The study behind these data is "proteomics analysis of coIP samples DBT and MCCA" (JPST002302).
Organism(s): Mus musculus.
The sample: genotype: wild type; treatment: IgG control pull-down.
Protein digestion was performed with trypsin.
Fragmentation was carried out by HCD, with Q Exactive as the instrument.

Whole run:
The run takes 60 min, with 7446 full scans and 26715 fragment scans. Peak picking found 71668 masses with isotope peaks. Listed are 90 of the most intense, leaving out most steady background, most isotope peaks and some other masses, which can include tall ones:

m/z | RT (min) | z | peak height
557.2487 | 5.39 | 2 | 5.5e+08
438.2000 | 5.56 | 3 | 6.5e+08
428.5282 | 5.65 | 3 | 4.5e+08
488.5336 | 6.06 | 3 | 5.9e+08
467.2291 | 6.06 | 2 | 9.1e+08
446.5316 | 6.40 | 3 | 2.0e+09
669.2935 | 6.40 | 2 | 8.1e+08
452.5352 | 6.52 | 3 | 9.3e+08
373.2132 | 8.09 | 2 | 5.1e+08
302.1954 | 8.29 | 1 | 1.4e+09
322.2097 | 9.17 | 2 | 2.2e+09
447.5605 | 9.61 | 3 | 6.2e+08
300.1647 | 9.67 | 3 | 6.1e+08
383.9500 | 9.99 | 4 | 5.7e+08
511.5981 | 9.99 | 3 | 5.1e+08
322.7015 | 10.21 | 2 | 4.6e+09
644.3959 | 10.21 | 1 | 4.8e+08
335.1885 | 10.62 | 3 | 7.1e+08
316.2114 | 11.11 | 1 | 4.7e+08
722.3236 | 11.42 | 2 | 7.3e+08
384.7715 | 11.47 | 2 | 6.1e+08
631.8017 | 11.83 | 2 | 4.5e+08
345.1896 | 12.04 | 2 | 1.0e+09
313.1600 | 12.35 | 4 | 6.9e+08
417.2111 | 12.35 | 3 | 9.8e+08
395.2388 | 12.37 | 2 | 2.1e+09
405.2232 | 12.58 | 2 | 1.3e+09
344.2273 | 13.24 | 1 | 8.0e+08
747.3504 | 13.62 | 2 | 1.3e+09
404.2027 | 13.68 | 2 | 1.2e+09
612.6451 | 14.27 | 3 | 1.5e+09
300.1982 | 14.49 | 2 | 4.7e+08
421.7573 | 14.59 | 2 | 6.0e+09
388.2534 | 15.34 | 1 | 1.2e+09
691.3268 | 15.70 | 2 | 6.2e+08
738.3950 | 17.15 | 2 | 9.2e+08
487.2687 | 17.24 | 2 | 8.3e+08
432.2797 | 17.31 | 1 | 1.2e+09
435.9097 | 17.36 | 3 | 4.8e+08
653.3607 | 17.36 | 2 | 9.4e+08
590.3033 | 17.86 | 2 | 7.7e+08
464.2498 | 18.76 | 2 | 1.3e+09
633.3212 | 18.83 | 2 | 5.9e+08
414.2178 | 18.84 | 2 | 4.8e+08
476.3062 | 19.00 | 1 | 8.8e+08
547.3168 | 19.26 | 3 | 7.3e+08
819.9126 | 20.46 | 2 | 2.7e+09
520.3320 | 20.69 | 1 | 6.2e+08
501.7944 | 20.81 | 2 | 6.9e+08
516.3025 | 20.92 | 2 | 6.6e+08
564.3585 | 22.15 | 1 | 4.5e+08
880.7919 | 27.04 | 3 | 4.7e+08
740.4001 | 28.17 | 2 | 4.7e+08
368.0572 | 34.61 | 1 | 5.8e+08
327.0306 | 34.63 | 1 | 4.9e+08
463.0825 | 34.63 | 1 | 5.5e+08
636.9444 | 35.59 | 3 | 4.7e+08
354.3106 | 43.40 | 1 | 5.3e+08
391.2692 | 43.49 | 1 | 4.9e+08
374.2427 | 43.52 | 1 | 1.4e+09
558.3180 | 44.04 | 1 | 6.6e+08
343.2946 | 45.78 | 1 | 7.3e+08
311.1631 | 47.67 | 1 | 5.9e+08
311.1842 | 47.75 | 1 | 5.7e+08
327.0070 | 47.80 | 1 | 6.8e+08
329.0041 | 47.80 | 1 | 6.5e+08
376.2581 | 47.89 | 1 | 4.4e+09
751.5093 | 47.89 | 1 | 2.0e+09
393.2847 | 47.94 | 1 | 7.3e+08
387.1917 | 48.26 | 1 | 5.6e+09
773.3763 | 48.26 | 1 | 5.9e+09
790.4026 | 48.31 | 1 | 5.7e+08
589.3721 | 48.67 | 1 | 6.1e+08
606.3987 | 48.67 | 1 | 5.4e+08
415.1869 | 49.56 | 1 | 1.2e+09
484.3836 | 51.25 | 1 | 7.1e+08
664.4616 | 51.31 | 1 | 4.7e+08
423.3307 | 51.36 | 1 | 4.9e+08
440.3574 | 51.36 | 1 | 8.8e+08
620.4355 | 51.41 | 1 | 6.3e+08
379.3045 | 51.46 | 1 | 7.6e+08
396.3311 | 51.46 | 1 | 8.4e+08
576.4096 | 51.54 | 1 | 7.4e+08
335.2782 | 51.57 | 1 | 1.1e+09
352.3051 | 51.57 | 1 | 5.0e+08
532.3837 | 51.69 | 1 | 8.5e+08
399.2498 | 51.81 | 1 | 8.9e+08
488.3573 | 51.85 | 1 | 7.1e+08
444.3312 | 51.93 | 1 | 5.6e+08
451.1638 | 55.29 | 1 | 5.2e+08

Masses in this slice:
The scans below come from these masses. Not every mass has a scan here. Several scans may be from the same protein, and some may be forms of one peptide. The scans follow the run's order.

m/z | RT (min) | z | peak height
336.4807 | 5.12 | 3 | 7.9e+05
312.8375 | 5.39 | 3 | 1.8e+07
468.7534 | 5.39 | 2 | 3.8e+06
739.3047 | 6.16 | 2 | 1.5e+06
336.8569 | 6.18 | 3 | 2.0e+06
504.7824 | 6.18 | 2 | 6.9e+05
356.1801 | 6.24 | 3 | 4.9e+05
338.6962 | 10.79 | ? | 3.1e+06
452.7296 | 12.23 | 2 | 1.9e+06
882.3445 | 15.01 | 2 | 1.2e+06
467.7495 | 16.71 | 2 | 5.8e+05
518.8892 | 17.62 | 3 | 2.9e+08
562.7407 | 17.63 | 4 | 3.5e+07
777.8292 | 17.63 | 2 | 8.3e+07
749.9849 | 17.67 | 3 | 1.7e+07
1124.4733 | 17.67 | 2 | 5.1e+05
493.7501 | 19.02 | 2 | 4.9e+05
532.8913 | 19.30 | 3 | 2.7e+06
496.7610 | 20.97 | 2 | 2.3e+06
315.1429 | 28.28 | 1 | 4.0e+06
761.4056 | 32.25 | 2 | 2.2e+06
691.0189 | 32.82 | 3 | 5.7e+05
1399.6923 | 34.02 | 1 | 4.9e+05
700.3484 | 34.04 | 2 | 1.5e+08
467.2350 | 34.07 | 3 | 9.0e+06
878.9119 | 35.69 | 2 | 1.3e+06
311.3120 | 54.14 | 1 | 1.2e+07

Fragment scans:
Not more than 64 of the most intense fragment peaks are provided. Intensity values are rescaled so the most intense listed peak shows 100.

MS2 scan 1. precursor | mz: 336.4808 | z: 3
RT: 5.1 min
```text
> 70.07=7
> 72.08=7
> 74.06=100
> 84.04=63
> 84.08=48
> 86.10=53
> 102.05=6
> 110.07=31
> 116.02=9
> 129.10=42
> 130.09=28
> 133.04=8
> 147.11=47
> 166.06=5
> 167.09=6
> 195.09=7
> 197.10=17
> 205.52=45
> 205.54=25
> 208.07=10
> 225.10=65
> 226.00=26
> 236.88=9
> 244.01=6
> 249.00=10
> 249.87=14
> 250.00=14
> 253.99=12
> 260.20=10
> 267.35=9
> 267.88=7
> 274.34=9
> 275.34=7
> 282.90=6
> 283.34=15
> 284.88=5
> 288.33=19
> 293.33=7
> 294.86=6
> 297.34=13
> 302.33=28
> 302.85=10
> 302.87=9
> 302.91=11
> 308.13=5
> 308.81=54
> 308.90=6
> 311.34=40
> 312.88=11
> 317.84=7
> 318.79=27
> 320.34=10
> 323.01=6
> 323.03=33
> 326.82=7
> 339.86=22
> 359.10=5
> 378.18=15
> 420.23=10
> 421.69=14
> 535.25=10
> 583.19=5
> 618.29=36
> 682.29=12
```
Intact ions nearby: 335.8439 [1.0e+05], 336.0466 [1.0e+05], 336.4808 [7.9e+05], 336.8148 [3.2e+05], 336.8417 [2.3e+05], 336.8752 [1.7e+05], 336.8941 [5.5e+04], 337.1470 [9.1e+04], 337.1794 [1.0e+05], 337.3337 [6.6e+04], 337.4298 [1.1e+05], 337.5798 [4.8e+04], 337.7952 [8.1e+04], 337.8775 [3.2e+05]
Peptide call: TSHM[Oxidation]DC[Carbamidomethyl]IK
Reliability: 99%
Fragment matches:
| m/z | ion |
|---|---|
| 74.06 | y1++ |
| 86.10 | immonium L/I |
| 84.08 | immonium K-NH3 |
| 147.11 | y1 |
| 129.10 | y1-H2O |
| 618.29 | y5-CH4SO |
| 110.07 | immonium H |
| 130.09 | y1-NH3 |
| 682.29 | y5 |
| 535.25 | y4 |
| 420.23 | y3 |
| 260.20 | y2 |
| 133.04 | immonium C(cam) |
| 308.13 | b3-H2O |

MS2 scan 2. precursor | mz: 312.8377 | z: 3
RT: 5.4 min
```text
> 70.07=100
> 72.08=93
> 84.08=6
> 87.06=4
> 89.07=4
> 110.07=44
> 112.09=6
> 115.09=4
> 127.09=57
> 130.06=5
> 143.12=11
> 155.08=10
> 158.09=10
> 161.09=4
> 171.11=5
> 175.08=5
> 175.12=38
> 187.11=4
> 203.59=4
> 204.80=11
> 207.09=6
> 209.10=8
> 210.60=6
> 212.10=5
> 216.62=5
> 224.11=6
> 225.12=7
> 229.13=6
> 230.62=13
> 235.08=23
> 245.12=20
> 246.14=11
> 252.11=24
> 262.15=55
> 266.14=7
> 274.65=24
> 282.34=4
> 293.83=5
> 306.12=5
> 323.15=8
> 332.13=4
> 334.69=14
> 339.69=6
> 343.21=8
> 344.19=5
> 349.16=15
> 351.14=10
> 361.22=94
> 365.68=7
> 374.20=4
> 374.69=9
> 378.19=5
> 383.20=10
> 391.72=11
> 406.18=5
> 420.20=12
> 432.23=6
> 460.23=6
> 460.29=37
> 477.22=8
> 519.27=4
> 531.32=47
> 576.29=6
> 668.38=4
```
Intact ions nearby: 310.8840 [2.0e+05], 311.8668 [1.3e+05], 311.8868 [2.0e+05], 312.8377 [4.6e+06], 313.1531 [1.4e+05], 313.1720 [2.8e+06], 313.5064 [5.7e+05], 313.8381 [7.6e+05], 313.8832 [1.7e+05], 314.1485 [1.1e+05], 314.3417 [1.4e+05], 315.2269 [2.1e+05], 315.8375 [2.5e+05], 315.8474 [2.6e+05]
Peptide call: GPNHAVVSR
Reliability: 99%
Fragment matches:
| m/z | ion |
|---|---|
| 70.07 | immonium P |
| 361.22 | y3 |
| 72.08 | immonium V |
| 127.09 | a2 |
| 262.15 | y2 |
| 531.32 | y5 |
| 110.07 | immonium H |
| 175.12 | y1 |
| 460.29 | y4 |
| 252.11 | internal NH |
| 245.12 | y2-NH3 |
| 349.16 | internal PNH |
| 334.69 | y6++ |
| 420.20 | internal PNHA |
| 143.12 | internal AV-CO |
| 391.72 | y7++ |
| 158.09 | y1-NH3 |
| 383.20 | y7-NH3++ |
| 155.08 | b2 |
| 477.22 | b5 |
| 323.15 | internal NHA |
| 209.10 | internal HA |
| 343.21 | y3-H2O |
| 112.09 | immonium R-NH3 |
| 224.11 | internal NH-CO |
| 576.29 | b6 |
| 378.19 | a4 |
| 344.19 | y3-NH3 |
| 212.10 | internal PN |
| 171.11 | internal AV |
| 293.83 | y8+++ |
| 406.18 | b4 |
| 668.38 | y6 |
| 87.06 | immonium N |
| 519.27 | internal PNHAV |
| 203.59 | b4++ |
| 187.11 | internal VS |

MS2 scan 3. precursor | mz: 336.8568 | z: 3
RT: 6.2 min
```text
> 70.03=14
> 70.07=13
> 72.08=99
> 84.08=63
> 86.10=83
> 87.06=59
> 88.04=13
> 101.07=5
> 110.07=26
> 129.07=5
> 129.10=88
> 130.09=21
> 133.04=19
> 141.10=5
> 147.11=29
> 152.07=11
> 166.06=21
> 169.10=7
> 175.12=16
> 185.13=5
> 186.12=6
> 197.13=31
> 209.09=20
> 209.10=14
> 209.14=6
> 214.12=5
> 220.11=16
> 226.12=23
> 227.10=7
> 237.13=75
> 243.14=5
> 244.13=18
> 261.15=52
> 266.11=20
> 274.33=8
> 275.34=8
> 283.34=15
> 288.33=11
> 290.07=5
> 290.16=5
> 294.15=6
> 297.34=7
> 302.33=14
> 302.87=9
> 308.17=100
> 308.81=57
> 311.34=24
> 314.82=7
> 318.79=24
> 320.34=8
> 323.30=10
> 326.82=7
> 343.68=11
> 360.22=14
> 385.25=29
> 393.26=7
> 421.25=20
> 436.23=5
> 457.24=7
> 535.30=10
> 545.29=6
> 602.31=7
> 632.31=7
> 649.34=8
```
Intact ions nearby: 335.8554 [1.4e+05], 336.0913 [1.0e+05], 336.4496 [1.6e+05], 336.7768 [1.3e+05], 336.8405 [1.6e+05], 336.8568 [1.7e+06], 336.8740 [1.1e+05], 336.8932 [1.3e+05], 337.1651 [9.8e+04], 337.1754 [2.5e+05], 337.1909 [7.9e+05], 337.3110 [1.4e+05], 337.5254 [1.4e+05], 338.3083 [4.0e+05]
Peptide call: VHALNNVNK
Reliability: 99%
Fragment matches:
| m/z | ion |
|---|---|
| 308.17 | b3 |
| 72.08 | immonium V |
| 129.10 | y1-H2O |
| 86.10 | immonium L/I |
| 237.13 | b2 |
| 84.08 | immonium K-NH3 |
| 87.06 | immonium N |
| 261.15 | y2 |
| 147.11 | y1 |
| 110.07 | immonium H |
| 130.09 | y1-NH3 |
| 421.25 | b4 |
| 244.13 | y2-NH3 |
| 360.22 | y3 |
| 209.10 | internal HA |
| 535.30 | b5 |
| 649.34 | b6 |
| 457.24 | y4-NH3 |
| 393.26 | a4 |
| 632.31 | b6-NH3 |
| 209.14 | a2 |
| 186.12 | internal NV-CO |
| 290.16 | b3-H2O |
| 185.13 | internal AL |
| 436.23 | internal HALN |
| 214.12 | internal NV |
| 243.14 | y2-H2O |

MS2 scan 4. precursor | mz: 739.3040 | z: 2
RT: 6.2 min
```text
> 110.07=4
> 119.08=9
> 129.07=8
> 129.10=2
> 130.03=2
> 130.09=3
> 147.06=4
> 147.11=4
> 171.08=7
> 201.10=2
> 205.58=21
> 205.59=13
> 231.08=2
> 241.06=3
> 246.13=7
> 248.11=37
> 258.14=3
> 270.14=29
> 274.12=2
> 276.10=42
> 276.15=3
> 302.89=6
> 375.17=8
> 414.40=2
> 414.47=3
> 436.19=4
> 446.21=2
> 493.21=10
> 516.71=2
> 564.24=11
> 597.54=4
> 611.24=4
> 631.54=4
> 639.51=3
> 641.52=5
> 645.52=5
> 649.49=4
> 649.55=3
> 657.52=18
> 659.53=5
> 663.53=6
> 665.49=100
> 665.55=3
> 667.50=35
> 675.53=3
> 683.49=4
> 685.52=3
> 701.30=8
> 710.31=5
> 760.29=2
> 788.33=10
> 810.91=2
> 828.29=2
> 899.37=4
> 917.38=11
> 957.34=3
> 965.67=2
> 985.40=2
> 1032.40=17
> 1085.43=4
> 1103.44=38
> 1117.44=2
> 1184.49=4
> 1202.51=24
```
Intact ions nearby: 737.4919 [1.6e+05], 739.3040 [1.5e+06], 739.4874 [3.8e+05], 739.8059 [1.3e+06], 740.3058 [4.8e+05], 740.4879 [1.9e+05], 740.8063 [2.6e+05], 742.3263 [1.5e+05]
Peptide call: TC[Propionamide]VADESHAGC[Carbamidomethyl]EK
Reliability: 75%
Alternative assignments: anything else (25%)
Fragment matches:
| m/z | ion |
|---|---|
| 276.10 | b2 |
| 1103.44 | y10 |
| 248.11 | a2 |
| 1202.51 | y11 |
| 1032.40 | y9 |
| 564.24 | y5 |
| 917.38 | y8 |
| 493.21 | y4 |
| 788.33 | y7 |
| 701.30 | y6 |
| 129.07 | internal AG |
| 375.17 | b3 |
| 246.13 | internal C[Propionamide]V-CO |
| 1085.43 | y10-H2O |
| 899.37 | y8-H2O |
| 436.19 | y3 |
| 110.07 | immonium H |
| 147.11 | y1 |
| 1184.49 | y11-H2O |
| 258.14 | y2-H2O |
| 130.09 | y1-NH3 |
| 276.15 | y2 |
| 985.40 | b9 |
| 129.10 | y1-H2O |
| 446.21 | b4 |
| 274.12 | internal C[Propionamide]V |
| 516.71 | y9++ |

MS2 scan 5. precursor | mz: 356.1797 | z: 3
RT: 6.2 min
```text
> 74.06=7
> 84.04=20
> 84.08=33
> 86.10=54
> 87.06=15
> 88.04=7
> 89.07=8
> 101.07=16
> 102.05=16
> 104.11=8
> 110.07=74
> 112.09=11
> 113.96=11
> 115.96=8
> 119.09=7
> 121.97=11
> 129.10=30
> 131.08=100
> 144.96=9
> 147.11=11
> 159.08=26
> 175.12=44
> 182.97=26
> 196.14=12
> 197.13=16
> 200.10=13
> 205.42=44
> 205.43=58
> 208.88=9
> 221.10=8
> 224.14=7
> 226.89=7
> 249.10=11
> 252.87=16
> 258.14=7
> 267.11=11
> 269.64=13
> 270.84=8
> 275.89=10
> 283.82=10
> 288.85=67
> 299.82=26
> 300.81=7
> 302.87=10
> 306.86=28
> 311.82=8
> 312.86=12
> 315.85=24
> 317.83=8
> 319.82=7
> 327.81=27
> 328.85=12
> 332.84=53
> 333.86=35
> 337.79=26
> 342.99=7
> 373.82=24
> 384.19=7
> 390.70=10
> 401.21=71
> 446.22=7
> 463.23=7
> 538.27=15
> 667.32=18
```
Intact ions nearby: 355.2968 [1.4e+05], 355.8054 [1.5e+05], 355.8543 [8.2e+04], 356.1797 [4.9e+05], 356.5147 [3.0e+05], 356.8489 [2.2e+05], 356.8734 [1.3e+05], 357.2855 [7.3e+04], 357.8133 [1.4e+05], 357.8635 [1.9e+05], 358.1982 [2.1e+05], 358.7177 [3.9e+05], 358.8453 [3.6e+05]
Peptide call: SAQLEHPER
Reliability: 99%
Fragment matches:
| m/z | ion |
|---|---|
| 131.08 | a2 |
| 110.07 | immonium H |
| 401.21 | y3 |
| 86.10 | immonium L/I |
| 175.12 | y1 |
| 159.08 | b2 |
| 84.04 | immonium E-H2O |
| 667.32 | y5 |
| 102.05 | immonium E |
| 101.07 | immonium Q |
| 538.27 | y4 |
| 269.64 | y4++ |
| 112.09 | immonium R-NH3 |
| 390.70 | y6++ |
| 446.22 | y7-NH3++ |
| 384.19 | y3-NH3 |

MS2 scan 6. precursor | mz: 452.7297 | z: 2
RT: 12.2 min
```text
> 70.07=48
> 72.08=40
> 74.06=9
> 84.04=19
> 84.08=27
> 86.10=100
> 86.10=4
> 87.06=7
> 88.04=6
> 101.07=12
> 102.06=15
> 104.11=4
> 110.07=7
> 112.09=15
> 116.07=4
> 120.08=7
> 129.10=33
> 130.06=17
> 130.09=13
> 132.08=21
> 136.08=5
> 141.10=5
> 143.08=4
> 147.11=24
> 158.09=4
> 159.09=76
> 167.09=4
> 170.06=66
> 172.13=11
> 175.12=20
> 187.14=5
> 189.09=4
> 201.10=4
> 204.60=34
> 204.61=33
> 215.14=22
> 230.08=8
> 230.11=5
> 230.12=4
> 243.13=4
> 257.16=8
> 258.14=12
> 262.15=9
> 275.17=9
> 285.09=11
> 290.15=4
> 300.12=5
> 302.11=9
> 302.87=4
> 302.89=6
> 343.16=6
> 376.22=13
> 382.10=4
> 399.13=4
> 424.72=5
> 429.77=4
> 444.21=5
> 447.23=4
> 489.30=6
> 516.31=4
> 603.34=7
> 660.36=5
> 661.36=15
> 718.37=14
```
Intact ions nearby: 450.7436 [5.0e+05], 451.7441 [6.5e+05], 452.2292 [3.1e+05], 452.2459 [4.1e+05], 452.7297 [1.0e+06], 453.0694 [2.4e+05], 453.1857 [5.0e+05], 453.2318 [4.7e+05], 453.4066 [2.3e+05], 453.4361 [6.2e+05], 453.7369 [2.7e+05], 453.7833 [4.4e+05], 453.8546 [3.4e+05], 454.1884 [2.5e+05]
Peptide call: WDNLTQK
Reliability: 99%
Fragment matches:
| m/z | ion |
|---|---|
| 86.10 | immonium L/I |
| 159.09 | immonium W |
| 129.10 | y1-H2O |
| 84.08 | immonium K-NH3 |
| 147.11 | y1 |
| 84.04 | immonium Q-NH3 |
| 718.37 | y6 |
| 376.22 | y3 |
| 130.09 | y1-NH3 |
| 258.14 | y2-NH3 |
| 101.07 | immonium Q |
| 74.06 | immonium T |
| 302.11 | b2 |
| 275.17 | y2 |
| 257.16 | y2-H2O |
| 87.06 | immonium N |
| 603.34 | y5 |
| 88.04 | immonium D |
| 343.16 | internal DNL |
| 489.30 | y4 |
| 444.21 | internal DNLT |
| 399.13 | b3-NH3 |

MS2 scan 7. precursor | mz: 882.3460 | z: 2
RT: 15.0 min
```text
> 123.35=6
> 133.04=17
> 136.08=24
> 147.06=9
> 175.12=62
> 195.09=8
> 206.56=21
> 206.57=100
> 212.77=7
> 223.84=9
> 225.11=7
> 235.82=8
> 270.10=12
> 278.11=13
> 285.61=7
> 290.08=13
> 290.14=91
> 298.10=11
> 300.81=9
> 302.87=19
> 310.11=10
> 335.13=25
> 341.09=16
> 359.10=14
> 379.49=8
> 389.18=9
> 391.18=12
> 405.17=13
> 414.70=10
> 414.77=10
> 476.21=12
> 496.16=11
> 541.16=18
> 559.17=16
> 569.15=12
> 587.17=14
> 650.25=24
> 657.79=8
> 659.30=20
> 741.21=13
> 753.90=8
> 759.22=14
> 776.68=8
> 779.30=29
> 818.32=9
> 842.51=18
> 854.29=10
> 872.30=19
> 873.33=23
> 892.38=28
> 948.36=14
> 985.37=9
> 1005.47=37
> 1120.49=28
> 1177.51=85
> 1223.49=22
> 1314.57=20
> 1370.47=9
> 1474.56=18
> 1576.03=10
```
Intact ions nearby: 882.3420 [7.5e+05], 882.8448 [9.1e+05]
Peptide call: EC[Carbamidomethyl]C[Carbamidomethyl]HGDLLEC[Propionamide]ADDR
Reliability: 90%
Fragment matches:
| m/z | ion |
|---|---|
| 290.14 | y2 |
| 1177.51 | y10 |
| 175.12 | y1 |
| 1005.47 | y8 |
| 779.30 | y6 |
| 892.38 | y7 |
| 1120.49 | y9 |
| 650.25 | y5 |
| 873.33 | prec-H2O++ |
| 1314.57 | y11 |
| 872.30 | b7 |
| 133.04 | immonium C(cam) |
| 559.17 | a4 |
| 587.17 | b4 |
| 759.22 | b6 |
| 741.21 | b6-H2O |
| 290.08 | b2 |
| 405.17 | y3 |
| 569.15 | b4-H2O |
| 476.21 | y4 |
| 270.10 | internal C[Carbamidomethyl]H-CO |
| 298.10 | internal C[Carbamidomethyl]H |
| 310.11 | internal HGD |
| 854.29 | b7-H2O |
| 985.37 | b8 |
| 657.79 | y11++ |
| 195.09 | internal HG |

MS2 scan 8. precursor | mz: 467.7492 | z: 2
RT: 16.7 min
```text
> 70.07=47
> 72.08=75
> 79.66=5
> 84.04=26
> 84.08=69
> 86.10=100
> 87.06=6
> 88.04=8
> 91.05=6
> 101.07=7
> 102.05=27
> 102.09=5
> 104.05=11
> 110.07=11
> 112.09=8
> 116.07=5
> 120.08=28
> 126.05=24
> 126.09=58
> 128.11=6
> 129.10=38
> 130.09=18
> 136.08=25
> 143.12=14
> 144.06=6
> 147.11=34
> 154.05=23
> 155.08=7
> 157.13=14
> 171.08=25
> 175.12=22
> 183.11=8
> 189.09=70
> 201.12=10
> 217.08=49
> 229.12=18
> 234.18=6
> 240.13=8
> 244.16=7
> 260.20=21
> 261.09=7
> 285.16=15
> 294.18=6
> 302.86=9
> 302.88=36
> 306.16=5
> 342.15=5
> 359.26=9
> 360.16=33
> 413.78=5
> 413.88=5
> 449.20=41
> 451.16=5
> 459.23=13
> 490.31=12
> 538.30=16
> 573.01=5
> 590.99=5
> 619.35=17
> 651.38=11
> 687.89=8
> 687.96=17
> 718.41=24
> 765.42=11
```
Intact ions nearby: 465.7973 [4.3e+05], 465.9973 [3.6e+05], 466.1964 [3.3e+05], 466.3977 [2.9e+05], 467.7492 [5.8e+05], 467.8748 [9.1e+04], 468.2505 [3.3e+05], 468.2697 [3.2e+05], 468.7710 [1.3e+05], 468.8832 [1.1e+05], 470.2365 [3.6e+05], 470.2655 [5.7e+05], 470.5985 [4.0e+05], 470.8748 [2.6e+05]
Peptide call: SEVEMVIK
Reliability: 99%
Fragment matches:
| m/z | ion |
|---|---|
| 86.10 | immonium L/I |
| 72.08 | immonium V |
| 189.09 | a2 |
| 84.08 | immonium K-NH3 |
| 217.08 | b2 |
| 129.10 | y1-H2O |
| 147.11 | y1 |
| 360.16 | internal VEM |
| 102.05 | immonium E |
| 84.04 | immonium E-H2O |
| 718.41 | y6 |
| 260.20 | y2 |
| 130.09 | y1-NH3 |
| 619.35 | y5 |
| 459.23 | internal VEMV |
| 490.31 | y4 |
| 104.05 | immonium M |
| 359.26 | y3 |
| 342.15 | internal VEM-H2O |

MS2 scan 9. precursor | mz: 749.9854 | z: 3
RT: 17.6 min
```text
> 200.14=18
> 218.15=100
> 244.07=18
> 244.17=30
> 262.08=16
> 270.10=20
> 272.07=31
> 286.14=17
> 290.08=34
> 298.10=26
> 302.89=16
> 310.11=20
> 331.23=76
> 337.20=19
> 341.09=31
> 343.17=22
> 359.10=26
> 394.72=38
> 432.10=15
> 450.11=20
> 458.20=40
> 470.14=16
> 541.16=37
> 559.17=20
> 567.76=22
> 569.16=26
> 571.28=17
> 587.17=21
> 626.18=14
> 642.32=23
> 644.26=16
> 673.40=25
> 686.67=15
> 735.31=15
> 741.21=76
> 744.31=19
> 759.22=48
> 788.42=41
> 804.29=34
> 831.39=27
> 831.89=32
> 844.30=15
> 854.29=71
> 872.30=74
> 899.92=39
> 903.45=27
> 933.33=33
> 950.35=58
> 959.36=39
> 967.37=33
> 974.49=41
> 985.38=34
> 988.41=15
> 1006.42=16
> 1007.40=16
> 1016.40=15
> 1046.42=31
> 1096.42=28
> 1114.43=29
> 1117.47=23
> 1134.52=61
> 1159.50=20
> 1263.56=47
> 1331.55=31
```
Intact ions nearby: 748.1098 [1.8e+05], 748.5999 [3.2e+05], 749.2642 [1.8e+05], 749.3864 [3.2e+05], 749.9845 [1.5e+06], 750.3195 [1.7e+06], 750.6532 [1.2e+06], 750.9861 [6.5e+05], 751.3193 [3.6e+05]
Relative to scan 7, the neutral mass is about 484.26 Da heavier. Shared peaks include scan 7's b2, b4, b6, b7 and b8. Shifted by that mass, divided by the ion's charge: that scan's y5 to 1134.52 (y10 here), y6 to 1263.56 (y11 here), y11++ to 899.92 (y16++ here).
Peptide call: EC[Carbamidomethyl]C[Carbamidomethyl]HGDLLEC[Carbamidomethyl]ADDRADLAK
Reliability: 99%
Fragment matches:
| m/z | ion |
|---|---|
| 218.15 | y2 |
| 741.21 | b6-H2O |
| 331.23 | y3 |
| 872.30 | b7 |
| 854.29 | b7-H2O |
| 1134.52 | y10 |
| 950.35 | b16-H2O++ |
| 759.22 | b6 |
| 1263.56 | y11 |
| 788.42 | y7 |
| 974.49 | y9 |
| 458.20 | internal ADDR |
| 899.92 | y16++ |
| 959.36 | b16++ |
| 394.72 | y7++ |
| 290.08 | b2 |
| 985.38 | b8 |
| 967.37 | b8-H2O |
| 831.89 | y15++ isotope |
| 272.07 | b2-H2O |
| 1114.43 | b9 |
| 1096.42 | b9-H2O |
| 903.45 | y8 |
| 831.39 | y15++ |
| 298.10 | internal C[Carbamidomethyl]H |
| 569.16 | b4-H2O |
| 673.40 | y6 |
| 343.17 | internal DRA |
| 567.76 | y10++ |
| 587.17 | b4 |
| 310.11 | internal HGD |
| 270.10 | internal C[Carbamidomethyl]H-CO |
| 559.17 | a4 |
| 450.11 | b3 |
| 744.31 | prec-NH3+++ |
| 337.20 | y6++ |
| 200.14 | y2-H2O |
| 286.14 | internal GDL |
| 262.08 | a2 |
| 470.14 | internal C[Carbamidomethyl]HGD |
| 432.10 | b3-H2O |
| 844.30 | a7 |
| 626.18 | b5-H2O |

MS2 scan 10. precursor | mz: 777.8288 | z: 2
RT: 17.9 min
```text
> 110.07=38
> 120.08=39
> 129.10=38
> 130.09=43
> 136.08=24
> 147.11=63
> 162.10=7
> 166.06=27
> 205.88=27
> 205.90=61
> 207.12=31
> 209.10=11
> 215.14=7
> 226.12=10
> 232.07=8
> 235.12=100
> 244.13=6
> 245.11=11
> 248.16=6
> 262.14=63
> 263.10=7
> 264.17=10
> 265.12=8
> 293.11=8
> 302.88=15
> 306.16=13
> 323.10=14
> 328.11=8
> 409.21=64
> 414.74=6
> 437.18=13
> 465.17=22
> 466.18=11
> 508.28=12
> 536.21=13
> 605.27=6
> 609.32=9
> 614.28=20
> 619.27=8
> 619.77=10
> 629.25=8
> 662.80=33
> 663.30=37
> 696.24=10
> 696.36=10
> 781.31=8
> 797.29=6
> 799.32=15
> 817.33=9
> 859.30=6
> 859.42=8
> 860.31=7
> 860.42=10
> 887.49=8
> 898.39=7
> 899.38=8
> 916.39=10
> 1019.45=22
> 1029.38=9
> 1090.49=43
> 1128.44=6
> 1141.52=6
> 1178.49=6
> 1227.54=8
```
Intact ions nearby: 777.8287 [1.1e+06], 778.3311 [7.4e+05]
Peptide call: DDPHAC[Carbamidomethyl]YSTVFDK
Reliability: 99%
Fragment matches:
| m/z | ion |
|---|---|
| 235.12 | internal PH |
| 409.21 | y3 |
| 262.14 | y2 |
| 147.11 | y1 |
| 130.09 | y1-NH3 |
| 1090.49 | y9 |
| 120.08 | immonium F |
| 129.10 | y1-H2O |
| 110.07 | immonium H |
| 663.30 | y11++ isotope |
| 662.80 | y11++ |
| 207.12 | internal PH-CO |
| 136.08 | immonium Y |
| 1019.45 | y8 |
| 465.17 | b4 |
| 614.28 | y10++ |
| 437.18 | a4 |
| 536.21 | b5 |
| 306.16 | internal PHA |
| 508.28 | y4 |
| 245.11 | y2-NH3 |
| 209.10 | internal HA |
| 466.18 | internal PHAC[Carbamidomethyl] |
| 696.24 | b6 |
| 696.36 | y6 |
| 609.32 | y5 |
| 1029.38 | b9-H2O |
| 328.11 | b3 |
| 629.25 | internal PHAC[Carbamidomethyl]Y |
| 1227.54 | y10 |
| 232.07 | internal AC[Carbamidomethyl] |
| 859.42 | y7 |
| 263.10 | internal FD |
| 244.13 | y2-H2O |
| 605.27 | y10-H2O++ |
| 1128.44 | b10-H2O |
| 859.30 | b7 |

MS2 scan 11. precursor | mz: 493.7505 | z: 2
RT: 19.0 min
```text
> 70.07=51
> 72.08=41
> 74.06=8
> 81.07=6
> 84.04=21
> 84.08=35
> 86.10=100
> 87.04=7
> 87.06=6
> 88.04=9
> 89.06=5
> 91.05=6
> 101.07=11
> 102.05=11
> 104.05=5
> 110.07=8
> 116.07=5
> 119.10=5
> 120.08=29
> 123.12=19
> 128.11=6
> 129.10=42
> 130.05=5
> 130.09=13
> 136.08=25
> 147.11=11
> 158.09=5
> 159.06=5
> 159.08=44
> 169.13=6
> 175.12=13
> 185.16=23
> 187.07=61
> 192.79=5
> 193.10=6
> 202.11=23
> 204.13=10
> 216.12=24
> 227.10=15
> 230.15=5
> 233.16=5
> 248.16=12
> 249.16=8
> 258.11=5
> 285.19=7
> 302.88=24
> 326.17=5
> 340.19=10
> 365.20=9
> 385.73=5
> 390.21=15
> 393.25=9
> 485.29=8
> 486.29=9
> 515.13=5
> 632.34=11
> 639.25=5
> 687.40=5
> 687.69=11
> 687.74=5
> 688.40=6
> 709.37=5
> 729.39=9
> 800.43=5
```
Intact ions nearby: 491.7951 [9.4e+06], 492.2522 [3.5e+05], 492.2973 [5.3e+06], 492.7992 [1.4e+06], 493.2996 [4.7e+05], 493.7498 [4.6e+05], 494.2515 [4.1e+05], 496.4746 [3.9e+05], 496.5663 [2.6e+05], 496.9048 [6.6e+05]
Peptide call: DAAPEIWGK
Reliability: 99%
Fragment matches:
| m/z | ion |
|---|---|
| 86.10 | immonium L/I |
| 187.07 | b2 |
| 70.07 | immonium P |
| 159.08 | a2 |
| 129.10 | y1-H2O |
| 84.08 | immonium K-NH3 |
| 84.04 | immonium E-H2O |
| 390.21 | y3 |
| 130.09 | y1-NH3 |
| 102.05 | immonium E |
| 147.11 | y1 |
| 632.34 | y5 |
| 340.19 | internal PEI |
| 204.13 | y2 |
| 729.39 | y6 |
| 365.20 | y6++ |
| 88.04 | a1 |
| 485.29 | y4-H2O |
| 800.43 | y7 |
| 258.11 | b3 |

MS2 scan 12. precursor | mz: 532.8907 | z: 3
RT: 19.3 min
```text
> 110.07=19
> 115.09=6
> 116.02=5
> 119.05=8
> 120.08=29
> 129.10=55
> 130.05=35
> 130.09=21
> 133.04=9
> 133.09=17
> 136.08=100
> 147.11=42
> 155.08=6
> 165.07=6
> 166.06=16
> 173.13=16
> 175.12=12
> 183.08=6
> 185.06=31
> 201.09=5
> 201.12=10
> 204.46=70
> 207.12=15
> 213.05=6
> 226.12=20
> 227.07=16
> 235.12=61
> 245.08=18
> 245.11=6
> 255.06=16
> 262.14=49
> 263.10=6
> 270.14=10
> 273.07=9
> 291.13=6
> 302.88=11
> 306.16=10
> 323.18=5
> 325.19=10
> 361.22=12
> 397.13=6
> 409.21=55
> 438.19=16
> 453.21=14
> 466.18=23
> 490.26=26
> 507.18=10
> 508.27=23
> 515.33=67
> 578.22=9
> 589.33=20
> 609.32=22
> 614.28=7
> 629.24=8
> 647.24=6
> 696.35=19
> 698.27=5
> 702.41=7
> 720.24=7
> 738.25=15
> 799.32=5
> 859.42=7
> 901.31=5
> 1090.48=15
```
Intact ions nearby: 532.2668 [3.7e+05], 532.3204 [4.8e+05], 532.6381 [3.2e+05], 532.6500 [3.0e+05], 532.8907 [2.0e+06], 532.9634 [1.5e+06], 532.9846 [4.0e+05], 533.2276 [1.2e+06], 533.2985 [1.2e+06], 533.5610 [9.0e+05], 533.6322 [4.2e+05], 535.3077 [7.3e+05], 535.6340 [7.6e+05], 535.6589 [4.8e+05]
Compared with scan 10, this peptide measures about 42.01 Da heavier. Shared peaks include that scan's y2, y3, y4, y5, y6, y7, y9 and y10++. Moved by the same mass: that scan's b4 to 507.18, b5 to 578.22, b6 to 738.25, b7 to 901.31.
Peptide call: [Acetyl]-DDPHAC[Carbamidomethyl]YSTVFDK
Reliability: 80%
Alternative assignments: anything else (20%)
Fragment matches:
| m/z | ion |
|---|---|
| 136.08 | immonium Y |
| 235.12 | internal PH |
| 409.21 | y3 |
| 129.10 | y1-H2O |
| 262.14 | y2 |
| 147.11 | y1 |
| 130.05 | a1 |
| 120.08 | immonium F |
| 490.26 | y4-H2O |
| 508.27 | y4 |
| 466.18 | internal PHAC[Carbamidomethyl] |
| 609.32 | y5 |
| 130.09 | y1-NH3 |
| 110.07 | immonium H |
| 696.35 | y6 |
| 245.08 | a2 |
| 173.13 | internal TV-CO |
| 255.06 | b2-H2O |
| 738.25 | b6 |
| 207.12 | internal PH-CO |
| 1090.48 | y9 |
| 507.18 | b4 |
| 201.12 | internal TV |
| 306.16 | internal PHA |
| 578.22 | b5 |
| 273.07 | b2 |
| 133.04 | immonium C(cam) |
| 629.24 | internal PHAC[Carbamidomethyl]Y |
| 720.24 | b6-H2O |
| 614.28 | y10++ |
| 859.42 | y7 |
| 263.10 | internal FD |
| 245.11 | y2-NH3 |
| 901.31 | b7 |

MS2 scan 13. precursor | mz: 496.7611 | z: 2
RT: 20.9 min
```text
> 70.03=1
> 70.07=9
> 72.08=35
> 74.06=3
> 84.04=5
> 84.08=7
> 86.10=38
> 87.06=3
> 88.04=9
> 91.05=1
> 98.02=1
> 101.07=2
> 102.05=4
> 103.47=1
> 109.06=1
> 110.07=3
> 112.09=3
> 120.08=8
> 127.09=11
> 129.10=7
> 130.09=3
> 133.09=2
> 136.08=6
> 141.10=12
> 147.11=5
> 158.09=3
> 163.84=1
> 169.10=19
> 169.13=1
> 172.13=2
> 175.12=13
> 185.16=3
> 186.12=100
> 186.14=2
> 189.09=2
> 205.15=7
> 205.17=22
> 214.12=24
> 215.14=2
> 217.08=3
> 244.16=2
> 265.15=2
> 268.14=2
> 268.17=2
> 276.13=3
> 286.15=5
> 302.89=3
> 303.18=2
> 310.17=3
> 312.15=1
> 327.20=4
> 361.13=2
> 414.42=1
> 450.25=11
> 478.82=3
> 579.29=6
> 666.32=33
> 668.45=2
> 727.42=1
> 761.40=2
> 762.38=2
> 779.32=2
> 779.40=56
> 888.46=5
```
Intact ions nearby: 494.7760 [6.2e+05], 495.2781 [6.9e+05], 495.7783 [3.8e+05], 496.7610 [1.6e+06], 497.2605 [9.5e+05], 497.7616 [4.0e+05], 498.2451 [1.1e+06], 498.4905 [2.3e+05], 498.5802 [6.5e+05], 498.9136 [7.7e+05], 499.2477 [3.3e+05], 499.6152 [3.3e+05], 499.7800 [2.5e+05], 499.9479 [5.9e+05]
Peptide call: NVLSEFQR
Reliability: 99%
Fragment matches:
| m/z | ion |
|---|---|
| 186.12 | a2 |
| 779.40 | y6 |
| 86.10 | immonium L/I |
| 72.08 | immonium V |
| 666.32 | y5 |
| 214.12 | b2 |
| 175.12 | y1 |
| 450.25 | y3 |
| 120.08 | immonium F |
| 579.29 | y4 |
| 286.15 | y2-NH3 |
| 84.04 | immonium E-H2O |
| 102.05 | immonium E |
| 327.20 | b3 |
| 87.06 | a1 |
| 276.13 | internal FQ |
| 112.09 | immonium R-NH3 |
| 217.08 | internal SE |
| 310.17 | b3-NH3 |
| 158.09 | y1-NH3 |
| 303.18 | y2 |
| 101.07 | immonium Q |
| 761.40 | y6-H2O |
| 189.09 | internal SE-CO |
| 762.38 | y6-NH3 |

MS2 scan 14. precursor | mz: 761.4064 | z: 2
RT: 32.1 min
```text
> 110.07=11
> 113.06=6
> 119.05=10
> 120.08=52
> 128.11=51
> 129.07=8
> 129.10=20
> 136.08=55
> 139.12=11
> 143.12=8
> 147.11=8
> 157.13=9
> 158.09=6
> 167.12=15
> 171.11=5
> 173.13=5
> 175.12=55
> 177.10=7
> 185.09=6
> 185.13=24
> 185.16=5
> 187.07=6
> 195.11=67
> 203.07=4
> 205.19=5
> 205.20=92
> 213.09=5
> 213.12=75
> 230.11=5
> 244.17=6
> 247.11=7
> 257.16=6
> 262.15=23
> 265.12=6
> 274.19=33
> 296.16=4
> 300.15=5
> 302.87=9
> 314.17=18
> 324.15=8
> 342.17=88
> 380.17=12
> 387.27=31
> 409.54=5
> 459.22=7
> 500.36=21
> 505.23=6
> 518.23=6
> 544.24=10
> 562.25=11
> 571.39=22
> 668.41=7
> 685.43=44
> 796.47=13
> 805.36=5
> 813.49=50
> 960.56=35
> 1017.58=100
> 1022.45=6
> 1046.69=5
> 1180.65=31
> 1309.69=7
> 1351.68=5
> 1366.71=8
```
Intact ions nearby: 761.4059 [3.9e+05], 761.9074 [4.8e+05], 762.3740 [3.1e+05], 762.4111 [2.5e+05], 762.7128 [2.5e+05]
Peptide call: [Acetyl]-LGEYGFQNALIVR
Reliability: 70%
Alternative assignments: [Acetyl]-LGEYGFQNAILVR (20%)
Fragment matches, taking the likeliest candidate:
| m/z | ion |
|---|---|
| 1017.58 | y9 |
| 342.17 | b3 |
| 213.12 | b2 |
| 195.11 | b2-H2O |
| 175.12 | y1 |
| 136.08 | immonium Y |
| 120.08 | immonium F |
| 128.11 | a1 |
| 813.49 | y7 |
| 685.43 | y6 |
| 960.56 | y8 |
| 274.19 | y2 |
| 1180.65 | y10 |
| 387.27 | y3 |
| 185.13 | a2 |
| 571.39 | y5 |
| 500.36 | y4 |
| 314.17 | a3 |
| 796.47 | y7-NH3 |
| 562.25 | b5 |
| 544.24 | b5-H2O |
| 1366.71 | y12 |
| 324.15 | b3-H2O |
| 668.41 | y6-NH3 |
| 1309.69 | y11 |
| 257.16 | y2-NH3 |
| 187.07 | internal GE |
| 158.09 | y1-NH3 |
| 1022.45 | b9 |
| 505.23 | b4 |

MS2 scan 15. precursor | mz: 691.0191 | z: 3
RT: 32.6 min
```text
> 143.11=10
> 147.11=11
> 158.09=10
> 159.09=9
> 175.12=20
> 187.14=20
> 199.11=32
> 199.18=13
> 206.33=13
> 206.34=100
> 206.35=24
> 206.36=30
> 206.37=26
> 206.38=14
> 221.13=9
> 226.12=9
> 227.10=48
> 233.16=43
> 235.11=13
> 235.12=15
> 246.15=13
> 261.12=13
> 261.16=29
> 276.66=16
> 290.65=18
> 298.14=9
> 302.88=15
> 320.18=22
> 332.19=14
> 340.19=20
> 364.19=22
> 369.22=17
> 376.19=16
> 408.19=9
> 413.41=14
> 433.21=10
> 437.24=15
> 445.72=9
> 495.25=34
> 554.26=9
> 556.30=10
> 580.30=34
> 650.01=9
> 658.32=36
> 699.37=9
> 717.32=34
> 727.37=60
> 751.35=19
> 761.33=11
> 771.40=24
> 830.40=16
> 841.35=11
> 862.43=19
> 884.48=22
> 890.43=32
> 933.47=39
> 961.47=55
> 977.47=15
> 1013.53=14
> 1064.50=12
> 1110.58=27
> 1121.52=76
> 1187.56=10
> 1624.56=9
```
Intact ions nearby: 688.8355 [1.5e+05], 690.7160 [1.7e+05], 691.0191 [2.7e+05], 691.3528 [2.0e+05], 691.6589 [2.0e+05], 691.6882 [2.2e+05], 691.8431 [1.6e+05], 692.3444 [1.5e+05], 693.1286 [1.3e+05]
Peptide call: [Delta:H(2)C(2)]-RHPYFYAPELLYYANK
Reliability: 85%
Alternative assignments: anything else (15%)
Fragment matches:
| m/z | ion |
|---|---|
| 727.37 | b5 |
| 961.47 | b7 |
| 933.47 | a7 |
| 658.32 | y5 |
| 495.25 | y4 |
| 580.30 | b4 |
| 890.43 | b6 |
| 261.16 | y2 |
| 1110.58 | y9 |
| 771.40 | y6 |
| 320.18 | b2 |
| 364.19 | b5++ |
| 884.48 | y7 |
| 340.19 | internal PEL |
| 862.43 | a6 |
| 290.65 | b4++ |
| 332.19 | y3 |
| 1013.53 | y8 |
| 147.11 | y1 |
| 1187.56 | b9 |
| 699.37 | a5 |
| 298.14 | internal APE |
| 445.72 | b6++ |
| 408.19 | internal PYF |

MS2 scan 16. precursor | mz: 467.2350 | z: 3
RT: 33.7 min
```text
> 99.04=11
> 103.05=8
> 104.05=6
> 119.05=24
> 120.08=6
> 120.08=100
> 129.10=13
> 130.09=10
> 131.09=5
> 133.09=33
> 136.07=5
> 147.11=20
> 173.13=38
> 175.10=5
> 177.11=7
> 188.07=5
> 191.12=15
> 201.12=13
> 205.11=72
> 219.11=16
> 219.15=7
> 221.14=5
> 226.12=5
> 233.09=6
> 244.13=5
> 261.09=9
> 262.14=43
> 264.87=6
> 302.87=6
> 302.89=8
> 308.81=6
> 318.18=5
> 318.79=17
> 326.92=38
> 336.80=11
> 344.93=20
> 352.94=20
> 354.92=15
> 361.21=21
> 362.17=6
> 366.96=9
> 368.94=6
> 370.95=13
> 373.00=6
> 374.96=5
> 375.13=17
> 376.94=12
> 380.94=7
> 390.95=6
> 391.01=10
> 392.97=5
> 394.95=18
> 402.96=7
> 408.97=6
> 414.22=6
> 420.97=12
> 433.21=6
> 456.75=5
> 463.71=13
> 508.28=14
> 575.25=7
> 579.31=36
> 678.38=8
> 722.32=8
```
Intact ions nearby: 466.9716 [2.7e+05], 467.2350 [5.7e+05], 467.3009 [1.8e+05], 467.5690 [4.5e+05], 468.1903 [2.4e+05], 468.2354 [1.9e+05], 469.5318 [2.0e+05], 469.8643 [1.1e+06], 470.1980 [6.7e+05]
Peptide call: TVMENFVAFVDK
Reliability: 99%
Fragment matches:
| m/z | ion |
|---|---|
| 120.08 | immonium F |
| 262.14 | y2 |
| 173.13 | a2 |
| 579.31 | y5 |
| 361.21 | y3 |
| 147.11 | y1 |
| 375.13 | internal MEN |
| 508.28 | y4 |
| 201.12 | b2 |
| 129.10 | y1-H2O |
| 130.09 | y1-NH3 |
| 722.32 | b6 |
| 678.38 | y6 |
| 575.25 | b5 |
| 104.05 | immonium M |
| 433.21 | internal AFVD |
| 362.17 | internal FVD |
| 318.18 | internal FVA |
| 244.13 | y2-H2O |

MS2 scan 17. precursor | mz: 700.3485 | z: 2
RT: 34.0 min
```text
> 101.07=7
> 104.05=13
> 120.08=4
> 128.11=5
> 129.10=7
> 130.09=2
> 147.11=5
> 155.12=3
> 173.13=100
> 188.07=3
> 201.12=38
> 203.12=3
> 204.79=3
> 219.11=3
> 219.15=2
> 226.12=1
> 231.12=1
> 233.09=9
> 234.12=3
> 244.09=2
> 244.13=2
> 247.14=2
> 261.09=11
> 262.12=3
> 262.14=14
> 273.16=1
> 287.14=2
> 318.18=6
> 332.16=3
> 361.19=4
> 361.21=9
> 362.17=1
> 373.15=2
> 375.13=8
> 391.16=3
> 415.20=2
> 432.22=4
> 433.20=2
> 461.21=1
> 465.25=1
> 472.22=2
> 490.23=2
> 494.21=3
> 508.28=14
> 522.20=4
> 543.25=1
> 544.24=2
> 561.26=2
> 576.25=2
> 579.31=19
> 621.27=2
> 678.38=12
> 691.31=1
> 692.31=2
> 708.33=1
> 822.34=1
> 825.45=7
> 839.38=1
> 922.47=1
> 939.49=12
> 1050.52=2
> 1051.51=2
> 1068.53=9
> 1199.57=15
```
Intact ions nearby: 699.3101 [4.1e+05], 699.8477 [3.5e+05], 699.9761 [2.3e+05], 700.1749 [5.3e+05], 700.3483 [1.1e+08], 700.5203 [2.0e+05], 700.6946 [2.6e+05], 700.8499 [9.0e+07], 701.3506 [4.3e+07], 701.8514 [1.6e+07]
The same neutral mass as scan 16, in a different charge state and at about the same time. Recurring here: that scan's b2, y1, y2, y3, y4, y5 and y6.
Peptide call: TVMENFVAFVDK
Reliability: 99%
Fragment matches:
| m/z | ion |
|---|---|
| 173.13 | a2 |
| 201.12 | b2 |
| 579.31 | y5 |
| 1199.57 | y10 |
| 262.14 | y2 |
| 508.28 | y4 |
| 104.05 | immonium M |
| 939.49 | y8 |
| 678.38 | y6 |
| 261.09 | internal ME |
| 1068.53 | y9 |
| 361.21 | y3 |
| 233.09 | internal ME-CO |
| 375.13 | internal MEN |
| 129.10 | y1-H2O |
| 825.45 | y7 |
| 318.18 | internal FVA |
| 147.11 | y1 |
| 522.20 | internal MENF |
| 432.22 | internal NFVA |
| 120.08 | immonium F |
| 361.19 | internal NFV |
| 262.12 | internal NF |
| 391.16 | internal ENF |
| 219.11 | internal AF |
| 332.16 | b3 |
| 234.12 | internal NF-CO |
| 203.12 | internal VM-CO |
| 130.09 | y1-NH3 |
| 244.09 | internal EN |
| 219.15 | internal FV-CO |
| 244.13 | y2-H2O |
| 1051.51 | y9-NH3 |
| 373.15 | internal ENF-H2O |
| 490.23 | internal ENFV |
| 433.20 | internal AFVD |
| 1050.52 | y9-H2O |
| 247.14 | internal FV |
| 362.17 | internal FVD |
| 922.47 | y8-NH3 |
| 465.25 | internal FVAF |
| 461.21 | b4 |
| 231.12 | internal VM |

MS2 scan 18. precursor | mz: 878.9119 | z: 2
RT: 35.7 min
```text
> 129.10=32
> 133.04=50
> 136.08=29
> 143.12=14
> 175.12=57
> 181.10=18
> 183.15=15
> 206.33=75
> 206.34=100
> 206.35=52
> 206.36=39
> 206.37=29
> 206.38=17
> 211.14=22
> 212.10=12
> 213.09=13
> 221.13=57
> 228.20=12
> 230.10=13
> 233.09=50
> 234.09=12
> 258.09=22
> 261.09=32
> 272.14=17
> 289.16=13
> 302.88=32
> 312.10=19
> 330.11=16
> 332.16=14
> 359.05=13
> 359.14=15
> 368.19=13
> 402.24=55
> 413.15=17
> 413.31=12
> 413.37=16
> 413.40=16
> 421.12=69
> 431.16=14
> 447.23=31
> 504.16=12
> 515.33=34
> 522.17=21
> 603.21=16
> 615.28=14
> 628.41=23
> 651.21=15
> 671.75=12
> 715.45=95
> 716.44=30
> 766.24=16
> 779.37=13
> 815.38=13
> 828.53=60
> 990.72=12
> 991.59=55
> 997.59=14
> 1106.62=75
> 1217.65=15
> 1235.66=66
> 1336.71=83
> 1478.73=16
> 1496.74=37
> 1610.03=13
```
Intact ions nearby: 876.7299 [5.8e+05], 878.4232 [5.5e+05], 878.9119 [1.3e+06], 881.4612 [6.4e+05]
Peptide call: M[Dioxidation]PC[Carbamidomethyl]TEDYLSLILNR
Reliability: 85%
Alternative assignments: anything else (15%)
Fragment matches:
| m/z | ion |
|---|---|
| 715.45 | y6 |
| 1336.71 | y11 |
| 1106.62 | y9 |
| 421.12 | b3 |
| 1235.66 | y10 |
| 828.53 | y7 |
| 175.12 | y1 |
| 991.59 | y8 |
| 402.24 | y3 |
| 233.09 | a2 |
| 133.04 | immonium C(cam) |
| 1496.74 | y12 |
| 515.33 | y4 |
| 261.09 | b2 |
| 136.08 | immonium Y |
| 628.41 | y5 |
| 258.09 | internal PC[Carbamidomethyl] |
| 522.17 | b4 |
| 272.14 | y2-NH3 |
| 766.24 | b6 |
| 1478.73 | y12-H2O |
| 603.21 | internal PC[Carbamidomethyl]TED |
| 1217.65 | y10-H2O |
| 359.14 | internal PC[Carbamidomethyl]T |
| 651.21 | b5 |
| 289.16 | y2 |
| 230.10 | internal PC[Carbamidomethyl]-CO |
| 504.16 | b4-H2O |

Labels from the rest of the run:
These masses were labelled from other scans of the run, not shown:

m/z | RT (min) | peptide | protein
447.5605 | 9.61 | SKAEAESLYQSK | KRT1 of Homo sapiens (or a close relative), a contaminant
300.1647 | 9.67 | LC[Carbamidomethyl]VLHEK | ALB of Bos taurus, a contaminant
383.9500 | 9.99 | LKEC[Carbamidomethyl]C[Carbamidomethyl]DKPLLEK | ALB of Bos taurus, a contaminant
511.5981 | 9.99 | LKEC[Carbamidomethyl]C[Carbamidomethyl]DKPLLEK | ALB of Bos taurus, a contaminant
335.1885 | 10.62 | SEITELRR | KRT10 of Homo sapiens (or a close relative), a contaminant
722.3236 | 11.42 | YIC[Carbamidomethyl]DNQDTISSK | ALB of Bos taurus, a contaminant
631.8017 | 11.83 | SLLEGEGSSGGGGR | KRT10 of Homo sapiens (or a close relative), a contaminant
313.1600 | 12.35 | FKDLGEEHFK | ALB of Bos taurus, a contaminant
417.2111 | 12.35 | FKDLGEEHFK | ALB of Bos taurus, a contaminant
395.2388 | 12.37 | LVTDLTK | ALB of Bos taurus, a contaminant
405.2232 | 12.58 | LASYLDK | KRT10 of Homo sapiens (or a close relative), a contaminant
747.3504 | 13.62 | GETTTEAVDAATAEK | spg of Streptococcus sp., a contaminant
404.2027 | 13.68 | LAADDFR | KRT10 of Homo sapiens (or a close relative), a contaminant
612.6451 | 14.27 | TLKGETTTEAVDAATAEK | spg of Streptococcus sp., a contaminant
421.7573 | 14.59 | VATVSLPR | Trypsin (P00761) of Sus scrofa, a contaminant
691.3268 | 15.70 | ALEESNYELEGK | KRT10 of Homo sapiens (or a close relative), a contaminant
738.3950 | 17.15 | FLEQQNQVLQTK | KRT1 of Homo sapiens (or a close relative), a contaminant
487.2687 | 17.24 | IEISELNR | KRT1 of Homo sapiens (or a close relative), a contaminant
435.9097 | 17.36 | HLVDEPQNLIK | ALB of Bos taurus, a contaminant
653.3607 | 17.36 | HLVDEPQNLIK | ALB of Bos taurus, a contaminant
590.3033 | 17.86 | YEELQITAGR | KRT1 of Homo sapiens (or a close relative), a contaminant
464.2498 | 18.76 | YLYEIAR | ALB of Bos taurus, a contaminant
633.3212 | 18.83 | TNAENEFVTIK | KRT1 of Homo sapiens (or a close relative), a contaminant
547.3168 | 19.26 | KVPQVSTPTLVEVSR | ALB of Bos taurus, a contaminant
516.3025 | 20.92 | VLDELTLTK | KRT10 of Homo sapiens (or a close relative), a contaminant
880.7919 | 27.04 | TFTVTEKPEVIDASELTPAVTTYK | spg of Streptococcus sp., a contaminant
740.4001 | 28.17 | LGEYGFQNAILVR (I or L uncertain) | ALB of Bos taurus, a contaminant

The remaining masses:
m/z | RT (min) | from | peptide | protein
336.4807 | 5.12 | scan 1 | TSHM[Oxidation]DC[Carbamidomethyl]IK | TF of Bos taurus, a contaminant
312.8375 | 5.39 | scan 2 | GPNHAVVSR | TF of Bos taurus, a contaminant
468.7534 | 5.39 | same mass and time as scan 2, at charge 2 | GPNHAVVSR | TF of Bos taurus, a contaminant
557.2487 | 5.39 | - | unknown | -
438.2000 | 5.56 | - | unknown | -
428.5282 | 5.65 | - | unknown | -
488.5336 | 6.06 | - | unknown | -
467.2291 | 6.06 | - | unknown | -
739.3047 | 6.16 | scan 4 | TC[Propionamide]VADESHAGC[Carbamidomethyl]EK (uncertain) | ALB of Bos taurus, a contaminant, if the peptide is right
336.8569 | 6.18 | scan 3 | VHALNNVNK | Dmd
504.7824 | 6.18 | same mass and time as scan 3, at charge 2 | VHALNNVNK | Dmd
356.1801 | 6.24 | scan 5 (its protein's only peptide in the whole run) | SAQLEHPER | Myo18a (rests on one peptide)
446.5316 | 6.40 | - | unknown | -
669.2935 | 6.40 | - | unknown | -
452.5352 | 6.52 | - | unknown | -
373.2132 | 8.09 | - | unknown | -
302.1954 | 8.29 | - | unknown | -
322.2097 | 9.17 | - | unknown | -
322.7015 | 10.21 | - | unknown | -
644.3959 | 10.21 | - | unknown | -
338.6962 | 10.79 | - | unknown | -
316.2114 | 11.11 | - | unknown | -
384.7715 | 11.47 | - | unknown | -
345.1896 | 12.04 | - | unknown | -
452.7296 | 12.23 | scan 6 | WDNLTQK | Dmd
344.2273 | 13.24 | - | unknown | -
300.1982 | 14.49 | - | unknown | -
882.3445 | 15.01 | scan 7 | EC[Carbamidomethyl]C[Carbamidomethyl]HGDLLEC[Propionamide]ADDR | ALB of Bos taurus, a contaminant
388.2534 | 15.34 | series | likely an ethoxylated polymer, one of a series with steps of C2H4O | -
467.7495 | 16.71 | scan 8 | SEVEMVIK | Dmd
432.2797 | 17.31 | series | likely an ethoxylated polymer, one of a series with steps of C2H4O | -
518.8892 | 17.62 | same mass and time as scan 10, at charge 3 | DDPHAC[Carbamidomethyl]YSTVFDK | ALB of Bos taurus, a contaminant
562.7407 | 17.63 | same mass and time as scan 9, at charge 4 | EC[Carbamidomethyl]C[Carbamidomethyl]HGDLLEC[Carbamidomethyl]ADDRADLAK | ALB of Bos taurus, a contaminant
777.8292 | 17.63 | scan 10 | DDPHAC[Carbamidomethyl]YSTVFDK | ALB of Bos taurus, a contaminant
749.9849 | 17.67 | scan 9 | EC[Carbamidomethyl]C[Carbamidomethyl]HGDLLEC[Carbamidomethyl]ADDRADLAK | ALB of Bos taurus, a contaminant
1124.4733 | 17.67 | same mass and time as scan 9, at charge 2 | EC[Carbamidomethyl]C[Carbamidomethyl]HGDLLEC[Carbamidomethyl]ADDRADLAK | ALB of Bos taurus, a contaminant
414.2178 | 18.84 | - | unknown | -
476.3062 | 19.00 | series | likely an ethoxylated polymer, one of a series with steps of C2H4O | -
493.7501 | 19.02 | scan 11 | DAAPEIWGK | Prune2
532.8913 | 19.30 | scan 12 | [Acetyl]-DDPHAC[Carbamidomethyl]YSTVFDK (uncertain) | ALB of Bos taurus, a contaminant, if the peptide is right
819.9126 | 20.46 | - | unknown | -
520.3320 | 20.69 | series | likely an ethoxylated polymer, one of a series with steps of C2H4O | -
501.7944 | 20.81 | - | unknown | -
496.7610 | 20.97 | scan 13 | NVLSEFQR | Dmd
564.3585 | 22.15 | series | likely an ethoxylated polymer, one of a series with steps of C2H4O | -
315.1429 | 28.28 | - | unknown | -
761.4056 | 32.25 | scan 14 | [Acetyl]-LGEYGFQNALIVR (I or L uncertain) | ALB of Bos taurus, a contaminant
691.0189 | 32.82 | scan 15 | [Delta:H(2)C(2)]-RHPYFYAPELLYYANK | ALB of Bos taurus, a contaminant
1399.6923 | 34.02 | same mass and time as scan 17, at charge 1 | TVMENFVAFVDK | ALB of Bos taurus, a contaminant
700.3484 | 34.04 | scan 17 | TVMENFVAFVDK | ALB of Bos taurus, a contaminant
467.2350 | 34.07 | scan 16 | TVMENFVAFVDK | ALB of Bos taurus, a contaminant
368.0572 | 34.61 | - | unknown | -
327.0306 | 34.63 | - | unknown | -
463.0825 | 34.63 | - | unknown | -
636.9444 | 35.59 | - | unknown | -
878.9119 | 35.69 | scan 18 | M[Dioxidation]PC[Carbamidomethyl]TEDYLSLILNR | ALB of Bos taurus, a contaminant
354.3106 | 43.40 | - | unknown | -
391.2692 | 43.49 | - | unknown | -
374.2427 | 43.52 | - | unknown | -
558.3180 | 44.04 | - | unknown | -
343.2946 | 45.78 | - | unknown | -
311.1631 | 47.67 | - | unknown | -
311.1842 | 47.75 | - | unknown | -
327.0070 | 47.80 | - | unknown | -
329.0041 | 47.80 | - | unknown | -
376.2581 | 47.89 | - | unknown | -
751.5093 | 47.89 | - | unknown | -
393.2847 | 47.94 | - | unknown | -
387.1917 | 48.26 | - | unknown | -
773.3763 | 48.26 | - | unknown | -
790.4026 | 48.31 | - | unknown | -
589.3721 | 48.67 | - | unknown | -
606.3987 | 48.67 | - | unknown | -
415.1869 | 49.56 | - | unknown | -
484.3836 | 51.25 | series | likely an ethoxylated polymer, one of a series with steps of C2H4O | -
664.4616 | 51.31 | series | likely an ethoxylated polymer, one of a series with steps of C2H4O | -
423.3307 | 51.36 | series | likely an ethoxylated polymer, one of a series with steps of C2H4O | -
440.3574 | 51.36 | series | likely an ethoxylated polymer, one of a series with steps of C2H4O | -
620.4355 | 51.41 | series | likely an ethoxylated polymer, one of a series with steps of C2H4O | -
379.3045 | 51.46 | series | likely an ethoxylated polymer, one of a series with steps of C2H4O | -
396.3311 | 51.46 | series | likely an ethoxylated polymer, one of a series with steps of C2H4O | -
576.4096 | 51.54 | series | likely an ethoxylated polymer, one of a series with steps of C2H4O | -
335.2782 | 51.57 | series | likely an ethoxylated polymer, one of a series with steps of C2H4O | -
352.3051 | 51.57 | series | likely an ethoxylated polymer, one of a series with steps of C2H4O | -
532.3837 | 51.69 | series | likely an ethoxylated polymer, one of a series with steps of C2H4O | -
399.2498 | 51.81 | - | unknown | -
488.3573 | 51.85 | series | likely an ethoxylated polymer, one of a series with steps of C2H4O | -
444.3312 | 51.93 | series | likely an ethoxylated polymer, one of a series with steps of C2H4O | -
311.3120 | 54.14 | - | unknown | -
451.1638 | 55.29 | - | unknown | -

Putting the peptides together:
- Scans 1 and 2: 2 peptides of Serotransferrin (TF, Q29443, Bos taurus), a common contaminant. These scans cover residues 61-68 and 608-616 of its 704 residues.
- Scans 3, 6, 8 and 13: 4 peptides of Dystrophin (Dmd, P11531). These scans cover residues 71-79, 653-659, 1519-1526 and 2213-2220 of its 3678 residues.
- Scans 7, 9, 10, 14, 15, 16, 17 and 18: 7 peptides of Albumin (ALB, P02769, Bos taurus), a common contaminant. These scans cover residues 168-183, 267-285, 387-399, 421-433, 469-482 and 569-580 of its 607 residues. Scans 4 and 12 may belong here too.